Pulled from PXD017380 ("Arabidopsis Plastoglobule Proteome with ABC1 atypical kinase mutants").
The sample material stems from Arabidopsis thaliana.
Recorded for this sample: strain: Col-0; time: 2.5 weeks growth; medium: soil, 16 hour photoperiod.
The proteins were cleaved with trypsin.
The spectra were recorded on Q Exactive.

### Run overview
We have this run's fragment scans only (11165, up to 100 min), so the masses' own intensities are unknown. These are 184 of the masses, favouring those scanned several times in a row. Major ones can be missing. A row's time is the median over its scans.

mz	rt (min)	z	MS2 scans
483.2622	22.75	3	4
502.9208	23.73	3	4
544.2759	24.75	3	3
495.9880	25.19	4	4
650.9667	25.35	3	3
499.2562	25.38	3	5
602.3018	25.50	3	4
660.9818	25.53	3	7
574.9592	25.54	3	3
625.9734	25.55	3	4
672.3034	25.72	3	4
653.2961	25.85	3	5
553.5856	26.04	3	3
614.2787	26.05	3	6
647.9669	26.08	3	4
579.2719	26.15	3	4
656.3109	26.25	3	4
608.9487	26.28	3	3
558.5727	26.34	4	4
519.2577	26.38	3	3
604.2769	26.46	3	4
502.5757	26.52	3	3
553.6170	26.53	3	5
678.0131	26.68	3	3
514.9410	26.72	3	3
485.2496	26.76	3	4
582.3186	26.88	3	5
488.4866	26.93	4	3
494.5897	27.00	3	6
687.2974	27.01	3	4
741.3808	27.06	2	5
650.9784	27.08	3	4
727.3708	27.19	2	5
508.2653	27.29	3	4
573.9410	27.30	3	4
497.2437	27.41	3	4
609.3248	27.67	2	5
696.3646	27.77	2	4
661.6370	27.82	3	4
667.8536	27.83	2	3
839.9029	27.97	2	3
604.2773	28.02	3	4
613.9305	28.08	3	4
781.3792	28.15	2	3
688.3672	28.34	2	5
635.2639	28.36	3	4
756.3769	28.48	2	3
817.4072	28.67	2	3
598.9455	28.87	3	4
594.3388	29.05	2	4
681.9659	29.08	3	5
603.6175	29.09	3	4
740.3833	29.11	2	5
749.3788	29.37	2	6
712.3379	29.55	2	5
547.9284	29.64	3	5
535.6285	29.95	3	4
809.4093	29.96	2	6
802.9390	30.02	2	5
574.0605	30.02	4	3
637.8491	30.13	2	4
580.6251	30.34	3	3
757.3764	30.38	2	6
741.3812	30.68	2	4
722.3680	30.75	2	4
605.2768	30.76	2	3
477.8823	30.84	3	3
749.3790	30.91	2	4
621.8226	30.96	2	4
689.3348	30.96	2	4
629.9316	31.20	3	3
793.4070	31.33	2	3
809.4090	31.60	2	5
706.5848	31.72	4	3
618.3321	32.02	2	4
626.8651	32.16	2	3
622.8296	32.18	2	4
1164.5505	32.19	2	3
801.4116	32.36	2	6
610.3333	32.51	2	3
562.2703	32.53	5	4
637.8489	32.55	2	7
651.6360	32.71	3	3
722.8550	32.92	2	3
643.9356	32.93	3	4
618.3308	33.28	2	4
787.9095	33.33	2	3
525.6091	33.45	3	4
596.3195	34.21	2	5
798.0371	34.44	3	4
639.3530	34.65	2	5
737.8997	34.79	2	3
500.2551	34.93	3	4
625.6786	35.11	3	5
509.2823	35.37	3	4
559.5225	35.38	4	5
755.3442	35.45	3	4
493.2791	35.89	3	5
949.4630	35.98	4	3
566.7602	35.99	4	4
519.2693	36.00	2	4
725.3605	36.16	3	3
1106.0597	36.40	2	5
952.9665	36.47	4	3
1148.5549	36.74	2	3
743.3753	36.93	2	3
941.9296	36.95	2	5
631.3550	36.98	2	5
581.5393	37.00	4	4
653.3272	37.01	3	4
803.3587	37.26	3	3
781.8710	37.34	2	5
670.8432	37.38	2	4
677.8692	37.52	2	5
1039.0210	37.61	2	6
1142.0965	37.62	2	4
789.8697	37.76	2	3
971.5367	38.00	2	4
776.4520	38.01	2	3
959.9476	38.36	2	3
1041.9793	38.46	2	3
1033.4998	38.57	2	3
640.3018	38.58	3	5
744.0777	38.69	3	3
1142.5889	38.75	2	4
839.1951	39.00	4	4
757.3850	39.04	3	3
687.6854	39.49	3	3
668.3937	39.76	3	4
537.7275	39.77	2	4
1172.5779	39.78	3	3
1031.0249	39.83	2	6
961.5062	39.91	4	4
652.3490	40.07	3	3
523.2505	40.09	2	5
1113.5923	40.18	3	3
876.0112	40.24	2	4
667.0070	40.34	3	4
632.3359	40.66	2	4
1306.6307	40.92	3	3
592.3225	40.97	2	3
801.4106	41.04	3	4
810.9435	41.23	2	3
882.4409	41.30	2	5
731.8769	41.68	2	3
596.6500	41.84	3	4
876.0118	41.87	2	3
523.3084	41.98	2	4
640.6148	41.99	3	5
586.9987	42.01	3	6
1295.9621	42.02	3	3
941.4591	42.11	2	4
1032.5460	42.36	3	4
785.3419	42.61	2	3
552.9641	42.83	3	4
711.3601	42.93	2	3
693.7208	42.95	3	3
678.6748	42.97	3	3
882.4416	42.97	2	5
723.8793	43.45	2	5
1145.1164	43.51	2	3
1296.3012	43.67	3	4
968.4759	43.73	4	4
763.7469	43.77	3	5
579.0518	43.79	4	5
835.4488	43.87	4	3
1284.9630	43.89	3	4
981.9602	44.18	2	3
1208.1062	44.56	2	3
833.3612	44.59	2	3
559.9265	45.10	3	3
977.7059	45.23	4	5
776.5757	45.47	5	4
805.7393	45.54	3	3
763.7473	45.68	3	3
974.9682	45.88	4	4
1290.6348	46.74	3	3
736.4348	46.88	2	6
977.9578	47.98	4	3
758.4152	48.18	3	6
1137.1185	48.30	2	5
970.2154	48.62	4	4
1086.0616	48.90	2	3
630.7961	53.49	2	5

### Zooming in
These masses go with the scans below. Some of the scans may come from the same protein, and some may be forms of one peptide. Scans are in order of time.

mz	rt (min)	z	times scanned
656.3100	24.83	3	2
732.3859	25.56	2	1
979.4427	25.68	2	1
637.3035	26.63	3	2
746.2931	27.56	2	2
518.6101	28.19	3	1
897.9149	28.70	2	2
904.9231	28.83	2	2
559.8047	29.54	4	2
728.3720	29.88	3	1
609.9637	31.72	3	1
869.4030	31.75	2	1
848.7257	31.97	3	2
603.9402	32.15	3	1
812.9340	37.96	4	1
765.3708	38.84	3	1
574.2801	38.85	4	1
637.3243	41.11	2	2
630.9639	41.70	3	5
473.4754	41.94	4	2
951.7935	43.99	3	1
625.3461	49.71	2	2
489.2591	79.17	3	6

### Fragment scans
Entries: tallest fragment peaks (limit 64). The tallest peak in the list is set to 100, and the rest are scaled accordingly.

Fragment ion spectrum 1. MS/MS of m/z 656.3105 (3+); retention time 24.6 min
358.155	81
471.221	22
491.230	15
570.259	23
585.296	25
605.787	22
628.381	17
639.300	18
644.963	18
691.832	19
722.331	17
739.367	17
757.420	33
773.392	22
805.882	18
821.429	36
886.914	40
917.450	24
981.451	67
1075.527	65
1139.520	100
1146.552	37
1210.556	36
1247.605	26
Top candidate: GHYLNATAGTC[Carbamidomethyl]EEM[Oxidation]IKR (possible); alternatively GHYLNATAGTC[Carbamidomethyl]EEM[Oxidation]LKR (possible)
Peaks accounted for, assuming the first: 358.155: b3, 491.230: y7++, 570.259: y9++, 605.787: y10++, 628.381: y5-CH4SO, 639.300: b6-NH3, 691.832: y12++, 757.420: y6-CH4SO, 821.429: y6, 886.914: y15++, 917.450: y7-CH4SO, 981.451: y7, 1075.527: y9-CH4SO, 1139.520: y9, 1210.556: y10, 1247.605: y11-CH4SO

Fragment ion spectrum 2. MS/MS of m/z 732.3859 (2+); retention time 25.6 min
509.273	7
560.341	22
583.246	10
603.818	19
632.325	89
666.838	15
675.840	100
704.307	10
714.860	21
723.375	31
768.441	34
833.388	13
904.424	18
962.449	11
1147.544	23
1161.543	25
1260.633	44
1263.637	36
Top candidate: LSGGDH[Oxidation]IHAGTVVGK (likely)
Peaks accounted for: 509.273: y10-NH3++, 560.341: y6, 583.246: b6, 603.818: y12++, 632.325: y13++, 666.838: y14-H2O++, 675.840: y14++, 723.375: precursor-H2O++, 768.441: y8, 833.388: b8, 904.424: b9, 1260.633: b13, 1263.637: y13

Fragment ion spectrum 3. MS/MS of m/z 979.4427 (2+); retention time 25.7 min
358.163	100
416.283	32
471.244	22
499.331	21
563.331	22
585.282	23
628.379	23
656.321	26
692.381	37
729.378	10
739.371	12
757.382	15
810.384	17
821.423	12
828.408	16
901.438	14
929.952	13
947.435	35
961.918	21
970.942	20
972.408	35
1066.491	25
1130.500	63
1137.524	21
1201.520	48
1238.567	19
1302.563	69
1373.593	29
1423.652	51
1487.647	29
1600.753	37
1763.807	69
Top candidate: GHYLNATAGTC[Trioxidation]EEM[Oxidation]IKR (possible); alternatively GHYLNATAGTC[Trioxidation]EEM[Oxidation]LKR (possible)
Peaks accounted for, assuming the first: 471.244: b4, 563.331: y4, 585.282: b5, 628.379: y5-CH4SO, 656.321: b6, 692.381: y5, 739.371: b7-H2O, 757.382: b7, 810.384: b8-H2O, 821.423: y6, 828.408: b8, 970.942: precursor-NH3++, 972.408: y7, 1066.491: y9-CH4SO, 1130.500: y9, 1137.524: y10-CH4SO, 1201.520: y10, 1302.563: y11, 1373.593: y12, 1423.652: y13-CH4SO, 1487.647: y13, 1600.753: y14, 1763.807: y15

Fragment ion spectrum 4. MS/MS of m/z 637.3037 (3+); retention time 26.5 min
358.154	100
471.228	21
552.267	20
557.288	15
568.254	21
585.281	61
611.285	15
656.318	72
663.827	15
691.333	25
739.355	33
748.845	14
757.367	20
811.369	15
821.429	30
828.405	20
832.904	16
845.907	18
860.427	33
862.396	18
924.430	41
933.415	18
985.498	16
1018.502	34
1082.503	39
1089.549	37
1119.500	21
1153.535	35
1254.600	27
Top candidate: GHYLNATAGTCEEM[Oxidation]IKR (possible); alternatively GHYLNATAGTCEEM[Oxidation]LKR (possible)
Peaks accounted for, assuming the first: 358.154: b3, 557.288: a5, 568.254: b5-NH3, 585.281: b5, 656.318: b6, 739.355: b7-H2O, 757.367: b7, 811.369: b8-NH3, 821.429: y6, 828.405: b8, 924.430: y7, 1018.502: y9-CH4SO, 1082.503: y9, 1089.549: y10-CH4SO, 1153.535: y10, 1254.600: y11

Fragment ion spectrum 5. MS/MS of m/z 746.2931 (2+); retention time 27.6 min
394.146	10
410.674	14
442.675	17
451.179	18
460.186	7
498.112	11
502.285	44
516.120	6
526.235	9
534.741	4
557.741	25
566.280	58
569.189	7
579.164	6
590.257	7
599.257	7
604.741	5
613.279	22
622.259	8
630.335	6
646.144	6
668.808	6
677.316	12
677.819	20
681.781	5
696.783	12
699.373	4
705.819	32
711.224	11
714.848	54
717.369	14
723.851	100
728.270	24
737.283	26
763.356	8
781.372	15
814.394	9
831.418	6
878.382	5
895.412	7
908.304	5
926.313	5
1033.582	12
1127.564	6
Top candidate: DDENVNSQPFM[Oxidation]R + an aluminium ion in place of three protons (+23.958 Da) (site open) (unlikely)
Peaks accounted for: 498.112: b4, 502.285: y4-CH4SO, 566.280: y4, 579.164: b5-H2O, 677.316: y5-NH3, 711.224: b6, 717.369: y6-CH4SO, 737.283: precursor-H2O++, 763.356: y6-H2O, 781.372: y6, 831.418: y7-CH4SO, 878.382: y7-NH3, 895.412: y7, 908.304: b8-H2O, 926.313: b8

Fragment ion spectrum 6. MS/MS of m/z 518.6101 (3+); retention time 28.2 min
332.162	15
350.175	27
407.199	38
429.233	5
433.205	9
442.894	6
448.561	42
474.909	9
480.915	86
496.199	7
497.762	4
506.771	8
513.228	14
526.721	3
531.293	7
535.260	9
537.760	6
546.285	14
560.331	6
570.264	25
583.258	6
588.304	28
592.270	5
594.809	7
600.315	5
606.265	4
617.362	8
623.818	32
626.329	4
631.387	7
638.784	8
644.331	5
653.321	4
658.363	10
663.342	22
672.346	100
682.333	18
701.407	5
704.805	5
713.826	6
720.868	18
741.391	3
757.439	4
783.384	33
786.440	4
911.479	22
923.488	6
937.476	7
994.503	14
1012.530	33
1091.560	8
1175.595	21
Top candidate: IPPAYTKTFQGPPH (confident)
Peaks accounted for: 332.162: int. PAY, 407.199: y4, 480.915: y13+++, 497.762: y9-H2O++, 506.771: y9++, 535.260: y5, 588.304: y10++, 623.818: y11++, 658.363: int. PPAYTK, 663.342: y12-H2O++, 672.346: y12++, 682.333: y6, 720.868: y13++, 783.384: y7, 911.479: y8, 994.503: y9-H2O, 1012.530: y9, 1175.595: y10

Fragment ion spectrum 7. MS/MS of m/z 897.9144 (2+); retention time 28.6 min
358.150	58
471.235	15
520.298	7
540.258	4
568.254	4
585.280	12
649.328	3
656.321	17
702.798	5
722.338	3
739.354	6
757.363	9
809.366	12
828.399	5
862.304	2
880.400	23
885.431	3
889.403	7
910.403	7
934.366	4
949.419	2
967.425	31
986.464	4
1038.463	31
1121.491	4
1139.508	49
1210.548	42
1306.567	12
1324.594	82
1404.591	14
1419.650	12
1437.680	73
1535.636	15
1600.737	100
Top candidate: GHYLNATAGTC[Carbamidomethyl]EEMIK (possible); alternatively GHYLNATAGTC[Carbamidomethyl]EEMLK (possible)
Peaks accounted for, assuming the first: 358.150: b3, 471.235: b4, 568.254: b5-NH3, 585.280: b5, 649.328: y5, 656.321: b6, 702.798: b13++, 739.354: b7-H2O, 757.363: b7, 809.366: y6, 828.399: b8, 885.431: b9, 889.403: precursor-NH3++, 910.403: y7, 949.419: y8-H2O, 967.425: y8, 986.464: b10, 1038.463: y9, 1121.491: y10-H2O, 1139.508: y10, 1210.548: y11, 1306.567: y12-H2O, 1324.594: y12, 1404.591: b13, 1419.650: y13-H2O, 1437.680: y13, 1535.636: b14, 1600.737: y14

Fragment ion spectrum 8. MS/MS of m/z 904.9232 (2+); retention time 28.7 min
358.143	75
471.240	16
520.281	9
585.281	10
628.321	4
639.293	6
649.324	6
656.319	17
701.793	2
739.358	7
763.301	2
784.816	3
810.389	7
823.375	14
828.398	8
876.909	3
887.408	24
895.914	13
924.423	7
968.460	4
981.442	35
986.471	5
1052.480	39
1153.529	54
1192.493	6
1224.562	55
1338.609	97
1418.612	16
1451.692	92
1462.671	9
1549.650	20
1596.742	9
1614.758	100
Top candidate: GHYLNATAGTC[Propionamide]EEMIK (possible); alternatively GHYLNATAGTC[Propionamide]EEMLK (possible)
Peaks accounted for, assuming the first: 471.240: b4, 520.281: y4, 585.281: b5, 628.321: a6, 639.293: b6-NH3, 649.324: y5, 656.319: b6, 739.358: b7-H2O, 810.389: b8-H2O, 823.375: y6, 828.398: b8, 895.914: precursor-H2O++, 924.423: y7, 968.460: b10-H2O, 981.442: y8, 986.471: b10, 1052.480: y9, 1153.529: y10, 1224.562: y11, 1338.609: y12, 1418.612: b13, 1451.692: y13, 1549.650: b14, 1596.742: y14-H2O, 1614.758: y14

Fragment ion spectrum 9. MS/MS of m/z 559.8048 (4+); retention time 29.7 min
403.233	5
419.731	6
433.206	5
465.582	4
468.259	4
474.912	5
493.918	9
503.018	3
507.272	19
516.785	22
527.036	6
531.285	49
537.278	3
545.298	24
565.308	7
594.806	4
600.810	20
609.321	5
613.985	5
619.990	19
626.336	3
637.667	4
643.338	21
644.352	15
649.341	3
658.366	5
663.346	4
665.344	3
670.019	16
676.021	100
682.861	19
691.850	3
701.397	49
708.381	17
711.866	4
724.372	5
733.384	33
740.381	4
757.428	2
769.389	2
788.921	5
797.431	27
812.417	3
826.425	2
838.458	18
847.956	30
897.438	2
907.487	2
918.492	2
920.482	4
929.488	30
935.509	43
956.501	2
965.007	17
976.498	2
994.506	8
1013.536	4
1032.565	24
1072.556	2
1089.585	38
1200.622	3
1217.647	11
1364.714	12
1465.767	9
Against scan 6, the neutral mass is about 682.38 Da heavier. Shifted by that mass, divided by the ion's charge: scan 6's y4 to 1089.585 (y10 here), y5 to 1217.647 (y11 here), y6 to 1364.714 (y12 here), y7 to 1465.767 (y13 here), y9++ to 847.956 (y15++ here).
Top candidate: IPPAYTKTFQGPPHGIQVER (confident)
Peaks accounted for: 403.233: y3, 419.731: y7++, 468.259: y8++, 507.272: y18++++, 516.785: y9++, 531.285: y4, 545.298: y10++, 565.308: b10-H2O++, 600.810: y11-NH3++, 609.321: y11++, 619.990: y16+++, 676.021: y18+++, 682.861: y12++, 701.397: y6, 708.381: y19+++, 724.372: y13-H2O++, 733.384: y13++, 788.921: y14-NH3++, 797.431: y14++, 838.458: y7, 847.956: y15++, 918.492: y8-NH3, 920.482: y16-H2O++, 929.488: y16++, 935.509: y8, 956.501: y17-NH3++, 965.007: y17++, 1013.536: y18++, 1032.565: y9, 1072.556: y10-NH3, 1089.585: y10, 1200.622: y11-NH3, 1217.647: y11, 1364.714: y12, 1465.767: y13

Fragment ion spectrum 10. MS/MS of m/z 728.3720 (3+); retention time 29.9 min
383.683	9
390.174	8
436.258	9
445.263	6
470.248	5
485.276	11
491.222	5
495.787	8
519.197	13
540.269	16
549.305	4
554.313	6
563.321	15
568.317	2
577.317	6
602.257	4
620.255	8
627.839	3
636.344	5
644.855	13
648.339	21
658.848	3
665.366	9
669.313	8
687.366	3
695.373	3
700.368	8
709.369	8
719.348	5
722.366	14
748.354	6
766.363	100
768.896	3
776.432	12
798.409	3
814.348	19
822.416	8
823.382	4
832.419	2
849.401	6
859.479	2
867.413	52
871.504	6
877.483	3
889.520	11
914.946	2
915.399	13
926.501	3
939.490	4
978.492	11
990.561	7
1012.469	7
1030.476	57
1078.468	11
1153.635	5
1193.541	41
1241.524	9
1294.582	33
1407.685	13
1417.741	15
Top candidate: AGVKEYKLTYYTPEYETK (confident)
Peaks accounted for: 383.683: y6++, 436.258: b8-H2O++, 445.263: b8++, 485.276: b5, 495.787: b9++, 540.269: y4, 549.305: int. KEYK, 568.317: b10-H2O++, 577.317: b10++, 620.255: int. PEYET, 648.339: b6, 658.848: b11++, 669.313: y5, 700.368: b12-H2O++, 709.369: b12++, 722.366: precursor-H2O+++, 748.354: y6-H2O, 766.363: y6, 776.432: b7, 822.416: b14++, 849.401: y7-H2O, 867.413: y7, 871.504: b8-H2O, 889.520: b8, 978.492: y15++, 990.561: b9, 1012.469: y8-H2O, 1030.476: y8, 1153.635: b10, 1193.541: y9, 1294.582: y10, 1407.685: y11, 1417.741: b12

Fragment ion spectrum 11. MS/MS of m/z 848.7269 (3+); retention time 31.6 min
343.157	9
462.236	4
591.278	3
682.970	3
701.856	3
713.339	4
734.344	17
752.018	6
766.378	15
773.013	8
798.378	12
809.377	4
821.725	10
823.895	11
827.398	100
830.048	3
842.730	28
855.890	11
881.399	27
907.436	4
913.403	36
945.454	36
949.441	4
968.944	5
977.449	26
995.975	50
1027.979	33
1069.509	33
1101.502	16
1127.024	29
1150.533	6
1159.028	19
Top candidate: GGLDFTKDDENVNSQPFMRW[Dioxidation]R (unlikely); alternatively GGLDFTKDDENVNSQPFM[Dioxidation]RWR (unlikely)
Peaks accounted for, assuming the first: 343.157: b4, 591.278: b6, 773.013: y18+++, 798.378: y12++, 827.398: y5, 842.730: precursor-H2O+++, 855.890: y13++, 907.436: y6-NH3, 913.403: y14++, 949.441: b9, 968.944: y15-NH3++, 977.449: y15++, 1027.979: y16++, 1101.502: y17++, 1159.028: y18++

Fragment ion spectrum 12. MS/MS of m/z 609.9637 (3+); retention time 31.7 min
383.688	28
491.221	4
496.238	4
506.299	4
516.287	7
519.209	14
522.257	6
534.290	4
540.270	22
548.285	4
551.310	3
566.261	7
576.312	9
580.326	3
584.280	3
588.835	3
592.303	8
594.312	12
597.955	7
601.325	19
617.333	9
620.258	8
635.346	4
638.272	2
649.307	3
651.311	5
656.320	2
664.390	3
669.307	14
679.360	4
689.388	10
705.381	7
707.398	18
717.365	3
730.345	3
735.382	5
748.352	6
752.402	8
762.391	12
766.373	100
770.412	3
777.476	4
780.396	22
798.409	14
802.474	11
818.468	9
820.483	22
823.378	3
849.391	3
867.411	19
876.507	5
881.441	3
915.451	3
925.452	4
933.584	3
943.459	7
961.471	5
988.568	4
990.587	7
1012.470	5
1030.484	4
Relative to scan 10, this peptide measures about 355.22 Da lighter. Shared peaks include scan 10's y4, y5, y6, y6++, y7 and y8. Shifted by that mass: that scan's b8 to 534.290 (b4 here), b9 to 635.346 (b5 here), b10 to 798.409 (b6 here).
Top candidate: EYKLTYYTPEYETK (confident)
Peaks accounted for: 383.688: y6++, 491.221: int. YTPE, 506.299: a4, 516.287: b4-H2O, 519.209: int. PEYE, 522.257: y4-H2O, 534.290: b4, 540.270: y4, 617.333: b5-H2O, 620.258: int. PEYET, 635.346: b5, 651.311: y5-H2O, 669.307: y5, 748.352: y6-H2O, 766.373: y6, 770.412: a6, 780.396: b6-H2O, 798.409: b6, 849.391: y7-H2O, 867.411: y7, 943.459: b7-H2O, 961.471: b7, 1012.470: y8-H2O, 1030.484: y8

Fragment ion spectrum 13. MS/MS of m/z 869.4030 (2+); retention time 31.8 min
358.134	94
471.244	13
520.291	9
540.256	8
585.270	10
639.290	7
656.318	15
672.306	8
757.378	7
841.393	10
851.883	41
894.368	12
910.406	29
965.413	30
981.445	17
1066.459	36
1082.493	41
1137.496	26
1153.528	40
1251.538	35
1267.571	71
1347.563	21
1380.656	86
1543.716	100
Top candidate: GHYLNATAGTCEEMIK (possible); alternatively GHYLNATAGTCEEMLK (possible)
Peaks accounted for, assuming the first: 471.244: b4, 585.270: b5, 639.290: b6-NH3, 656.318: b6, 910.406: y8, 981.445: y9, 1082.493: y10, 1153.528: y11, 1267.571: y12, 1347.563: b13, 1380.656: y13, 1543.716: y14

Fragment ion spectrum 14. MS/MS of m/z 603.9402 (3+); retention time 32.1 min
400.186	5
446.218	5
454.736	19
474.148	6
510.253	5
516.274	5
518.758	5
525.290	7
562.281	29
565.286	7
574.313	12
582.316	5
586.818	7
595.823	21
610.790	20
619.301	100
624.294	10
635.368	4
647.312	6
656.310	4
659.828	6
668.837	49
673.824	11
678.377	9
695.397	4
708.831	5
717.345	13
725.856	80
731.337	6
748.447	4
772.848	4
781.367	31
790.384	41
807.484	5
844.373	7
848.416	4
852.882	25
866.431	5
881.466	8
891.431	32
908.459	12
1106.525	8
Top candidate: DDENVNSQPFM[Oxidation]RWR (confident)
Peaks accounted for: 446.218: y6-NH3++, 454.736: y6++, 474.148: b4, 510.253: y7-NH3++, 518.758: y7++, 562.281: y8++, 610.790: y9-NH3++, 619.301: y9++, 647.312: y4-NH3, 659.828: y10-H2O++, 668.837: y10++, 717.345: y11-NH3++, 725.856: y11++, 781.367: y12-H2O++, 790.384: y12++, 891.431: y6-NH3, 908.459: y6, 1106.525: y8-NH3

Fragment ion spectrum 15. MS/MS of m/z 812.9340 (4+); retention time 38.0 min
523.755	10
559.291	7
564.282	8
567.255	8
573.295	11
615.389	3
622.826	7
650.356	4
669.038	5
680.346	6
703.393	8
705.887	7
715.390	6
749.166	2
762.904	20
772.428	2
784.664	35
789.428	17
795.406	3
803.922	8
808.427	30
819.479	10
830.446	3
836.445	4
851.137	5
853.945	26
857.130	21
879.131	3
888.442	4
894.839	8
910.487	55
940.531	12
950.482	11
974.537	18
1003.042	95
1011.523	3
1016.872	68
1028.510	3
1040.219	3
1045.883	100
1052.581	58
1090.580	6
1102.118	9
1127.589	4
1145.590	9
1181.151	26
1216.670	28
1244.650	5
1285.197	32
Top candidate: LSGGDHIHAGTVVGKLEGDRESTLGFVDLLR (confident)
Peaks accounted for: 523.755: b11++, 564.282: b12-H2O++, 567.255: b6, 573.295: b12++, 615.389: y5, 622.826: b13++, 669.038: y18+++, 680.346: b7, 703.393: y12++, 715.390: b15++, 762.904: y29++++, 784.664: y30++++, 789.428: y14++, 808.427: precursor-H2O++++, 819.479: y7, 836.445: b17++, 853.945: y15++, 857.130: y24+++, 888.442: b9, 894.839: y25+++, 910.487: y16++, 940.531: y26+++, 974.537: y17++, 1003.042: y18++, 1016.872: y29+++, 1028.510: b11-H2O, 1045.883: y30+++, 1052.581: y19++, 1102.118: y20++, 1145.590: b12, 1181.151: y22++, 1216.670: y23++, 1244.650: b13, 1285.197: y24++

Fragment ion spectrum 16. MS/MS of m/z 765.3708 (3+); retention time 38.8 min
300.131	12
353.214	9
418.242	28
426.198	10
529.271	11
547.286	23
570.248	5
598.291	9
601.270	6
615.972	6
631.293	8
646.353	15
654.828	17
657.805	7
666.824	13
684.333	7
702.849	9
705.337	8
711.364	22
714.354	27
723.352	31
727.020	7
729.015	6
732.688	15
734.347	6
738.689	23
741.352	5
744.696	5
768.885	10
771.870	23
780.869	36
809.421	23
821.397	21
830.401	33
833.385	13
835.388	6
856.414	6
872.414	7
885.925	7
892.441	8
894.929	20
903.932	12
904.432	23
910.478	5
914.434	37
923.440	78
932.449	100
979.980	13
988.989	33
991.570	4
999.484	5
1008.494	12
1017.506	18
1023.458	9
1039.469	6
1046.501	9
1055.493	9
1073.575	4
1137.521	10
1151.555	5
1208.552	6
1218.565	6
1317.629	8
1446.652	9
Top candidate: ESTLGFVDLLRDDYVEKDR, carrying an aluminium ion in place of three protons (+23.958 Da) at an undetermined site (probable)
Peaks accounted for: 418.242: y3, 529.271: y4-H2O, 547.286: y4, 598.291: y9++, 646.353: y5, 654.828: y10++, 711.364: y11++, 734.347: b13-H2O++, 771.870: y12-H2O++, 780.869: y12++, 809.421: y6, 821.397: y13-H2O++, 830.401: y13++, 894.929: y14-H2O++, 903.932: y14++, 904.432: y14++ isotope, 923.440: y15-H2O++, 932.449: y15++, 979.980: y16-H2O++, 988.989: y16++, 1039.469: y8

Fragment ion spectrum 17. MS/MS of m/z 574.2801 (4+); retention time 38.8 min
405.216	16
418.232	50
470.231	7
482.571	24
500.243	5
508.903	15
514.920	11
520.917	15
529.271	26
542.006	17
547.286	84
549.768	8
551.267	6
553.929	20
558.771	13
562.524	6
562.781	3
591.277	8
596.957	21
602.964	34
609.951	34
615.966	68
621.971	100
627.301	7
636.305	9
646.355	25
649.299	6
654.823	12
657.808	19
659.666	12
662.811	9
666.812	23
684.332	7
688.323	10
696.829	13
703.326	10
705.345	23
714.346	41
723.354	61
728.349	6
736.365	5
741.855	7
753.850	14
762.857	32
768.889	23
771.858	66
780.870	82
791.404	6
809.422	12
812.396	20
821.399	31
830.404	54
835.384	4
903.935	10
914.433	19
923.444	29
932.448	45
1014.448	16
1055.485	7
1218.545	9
The same neutral mass as scan 16, at another charge and at about the same time. A modification may sit on another residue here, which would move the fragments between the two sites. Recurring here: that scan's y4, y5, y6, y12++, y13++, y14++ and y15++.
Top candidate: ESTLGFVDLLRDDYVEKDR + an aluminium ion in place of three protons (+23.958 Da) (site open) (probable)
Peaks accounted for: 405.216: y6++, 470.231: b5-H2O, 482.571: y11+++, 520.917: y12+++, 529.271: y4-H2O, 547.286: y4, 553.929: y13+++, 602.964: y14+++, 621.971: y15+++, 646.355: y5, 657.808: y10-H2O++, 659.666: y16+++, 666.812: y10++, 714.346: y11-H2O++, 723.354: y11++, 771.858: y12-H2O++, 780.870: y12++, 791.404: y6-H2O, 809.422: y6, 821.399: y13-H2O++, 830.404: y13++, 903.935: y14++, 923.444: y15-H2O++, 932.448: y15++

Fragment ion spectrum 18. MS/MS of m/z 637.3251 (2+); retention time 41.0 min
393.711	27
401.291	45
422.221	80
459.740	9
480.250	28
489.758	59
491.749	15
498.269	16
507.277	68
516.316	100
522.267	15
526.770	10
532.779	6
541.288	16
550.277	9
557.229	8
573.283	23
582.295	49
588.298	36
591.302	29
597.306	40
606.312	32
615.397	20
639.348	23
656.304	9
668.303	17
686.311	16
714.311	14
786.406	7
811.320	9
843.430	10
Top candidate: unknown

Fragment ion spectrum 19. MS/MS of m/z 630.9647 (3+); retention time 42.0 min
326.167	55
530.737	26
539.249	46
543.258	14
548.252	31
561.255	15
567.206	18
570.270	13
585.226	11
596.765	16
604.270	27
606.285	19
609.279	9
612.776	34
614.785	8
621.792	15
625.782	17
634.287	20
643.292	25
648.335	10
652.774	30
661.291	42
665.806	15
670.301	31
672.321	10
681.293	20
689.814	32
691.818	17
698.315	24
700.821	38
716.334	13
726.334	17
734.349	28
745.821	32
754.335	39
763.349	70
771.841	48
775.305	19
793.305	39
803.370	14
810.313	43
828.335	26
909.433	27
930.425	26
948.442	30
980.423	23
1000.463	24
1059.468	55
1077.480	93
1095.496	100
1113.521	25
Top candidate: EITFNFPTIDKLDGQE plus an aluminium ion in place of three protons (+23.958 Da), site not determined (possible)
Peaks accounted for: 561.255: y5, 570.270: y10++, 672.321: y6-NH3, 691.818: y12-H2O++, 700.821: y12++, 734.349: b6-H2O, 828.335: y7

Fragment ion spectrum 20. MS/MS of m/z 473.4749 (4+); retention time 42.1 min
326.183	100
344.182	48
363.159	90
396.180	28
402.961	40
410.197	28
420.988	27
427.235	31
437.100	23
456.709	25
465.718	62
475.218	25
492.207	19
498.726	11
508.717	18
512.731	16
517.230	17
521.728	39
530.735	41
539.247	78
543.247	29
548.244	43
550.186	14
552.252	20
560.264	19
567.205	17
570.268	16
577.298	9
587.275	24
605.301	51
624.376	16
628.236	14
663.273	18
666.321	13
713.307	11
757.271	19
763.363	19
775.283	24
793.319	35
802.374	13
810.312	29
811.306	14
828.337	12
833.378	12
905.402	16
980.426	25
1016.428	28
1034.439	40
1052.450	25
Top candidate: EITFNFPTIDKLDGQE with an aluminium ion in place of three protons (+23.958 Da); the site is not settled (possible)
Peaks accounted for: 344.182: b3, 512.731: y9-H2O++, 521.728: y9++, 567.205: y5-H2O, 570.268: y10++, 577.298: a5, 587.275: b5-H2O, 605.301: b5, 713.307: y6, 810.312: y7-H2O, 811.306: y7-NH3, 828.337: y7

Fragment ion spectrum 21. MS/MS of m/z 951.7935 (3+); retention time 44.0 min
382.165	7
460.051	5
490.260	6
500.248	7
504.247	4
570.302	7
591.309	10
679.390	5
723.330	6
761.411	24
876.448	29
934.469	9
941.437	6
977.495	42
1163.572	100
Top candidate: EAGAAVAAESSTGTWTTVWTDGLTSLDR (possible)
Peaks accounted for: 382.165: b5-H2O, 490.260: y4, 591.309: y5, 761.411: y7, 876.448: y8, 977.495: y9, 1163.572: y10

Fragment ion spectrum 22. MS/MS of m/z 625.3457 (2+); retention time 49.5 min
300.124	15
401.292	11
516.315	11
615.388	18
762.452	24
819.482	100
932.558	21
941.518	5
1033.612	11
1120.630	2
Top candidate: ESTLGFVDLLR (confident)
Peaks accounted for: 300.124: b3-H2O, 401.292: y3, 516.315: y4, 615.388: y5, 762.452: y6, 819.482: y7, 932.558: y8, 1033.612: y9, 1120.630: y10

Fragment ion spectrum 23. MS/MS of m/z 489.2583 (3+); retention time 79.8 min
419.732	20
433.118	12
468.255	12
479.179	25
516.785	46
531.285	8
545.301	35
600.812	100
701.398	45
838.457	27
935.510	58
Compared with scan 9, this peptide measures about 770.44 Da lighter. Recurring here: scan 9's y6, y7, y7++, y8, y8++, y9++ and y10++.
Top candidate: TFQGPPHGIQVER (confident)
Peaks accounted for: 419.732: y7++, 468.255: y8++, 516.785: y9++, 545.301: y10++, 600.812: y11-NH3++, 701.398: y6, 838.457: y7, 935.510: y8

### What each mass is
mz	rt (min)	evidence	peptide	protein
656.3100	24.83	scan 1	GHYLNATAGTC[Carbamidomethyl]EEM[Oxidation]IKR (I or L uncertain)	rbcL (or a close relative)
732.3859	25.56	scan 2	LSGGDH[Oxidation]IHAGTVVGK (uncertain)	rbcL, if the peptide is right
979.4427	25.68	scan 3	GHYLNATAGTC[Trioxidation]EEM[Oxidation]IKR (I or L uncertain)	rbcL (or a close relative)
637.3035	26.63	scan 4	GHYLNATAGTCEEM[Oxidation]IKR (I or L uncertain)	rbcL (or a close relative)
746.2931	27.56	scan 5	DDENVNSQPFM[Oxidation]R with an aluminium ion in place of three protons (+23.958 Da); the site is not settled (only a guess)	rbcL (or a close relative), if the peptide is right
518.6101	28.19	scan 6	IPPAYTKTFQGPPH	rbcL
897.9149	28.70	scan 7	GHYLNATAGTC[Carbamidomethyl]EEMIK (I or L uncertain)	rbcL (or a close relative)
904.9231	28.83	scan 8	GHYLNATAGTC[Propionamide]EEMIK (I or L uncertain)	rbcL (or a close relative)
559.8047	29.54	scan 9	IPPAYTKTFQGPPHGIQVER	rbcL
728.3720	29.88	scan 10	AGVKEYKLTYYTPEYETK	rbcL
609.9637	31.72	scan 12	EYKLTYYTPEYETK	rbcL
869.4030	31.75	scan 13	GHYLNATAGTCEEMIK (I or L uncertain)	rbcL (or a close relative)
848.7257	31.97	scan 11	GGLDFTKDDENVNSQPFMRW[Dioxidation]R (only a guess)	rbcL, if the peptide is right
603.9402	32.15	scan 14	DDENVNSQPFM[Oxidation]RWR	rbcL (or a close relative)
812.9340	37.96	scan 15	LSGGDHIHAGTVVGKLEGDRESTLGFVDLLR	rbcL
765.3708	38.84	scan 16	ESTLGFVDLLRDDYVEKDR plus an aluminium ion in place of three protons (+23.958 Da), site not determined	rbcL
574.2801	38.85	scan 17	ESTLGFVDLLRDDYVEKDR plus an aluminium ion in place of three protons (+23.958 Da), site not determined	rbcL
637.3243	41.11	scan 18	unlabelled	-
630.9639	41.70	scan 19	EITFNFPTIDKLDGQE with an aluminium ion in place of three protons (+23.958 Da) (unlocalised) (only a guess)	rbcL, if the peptide is right
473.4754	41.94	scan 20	EITFNFPTIDKLDGQE with an aluminium ion in place of three protons (+23.958 Da); the site is not settled (only a guess)	rbcL, if the peptide is right
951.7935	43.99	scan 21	EAGAAVAAESSTGTWTTVWTDGLTSLDR (uncertain)	rbcL, if the peptide is right
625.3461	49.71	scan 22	ESTLGFVDLLR	rbcL
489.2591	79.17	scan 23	TFQGPPHGIQVER	rbcL

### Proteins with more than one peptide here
- Scans 1, 3, 4, 6, 7, 8, 9, 10, 12, 13, 14, 15, 16, 17, 22 and 23: 11 peptides of Ribulose bisphosphate carboxylase large chain (rbcL, O03042). These scans cover residues 15-32, 140-159, 202-215, 237-253 and 320-358 of its 479 residues. 3 of the peptides could also come from a close relative. Scans 2, 5, 11, 19, 20 and 21 may belong here too.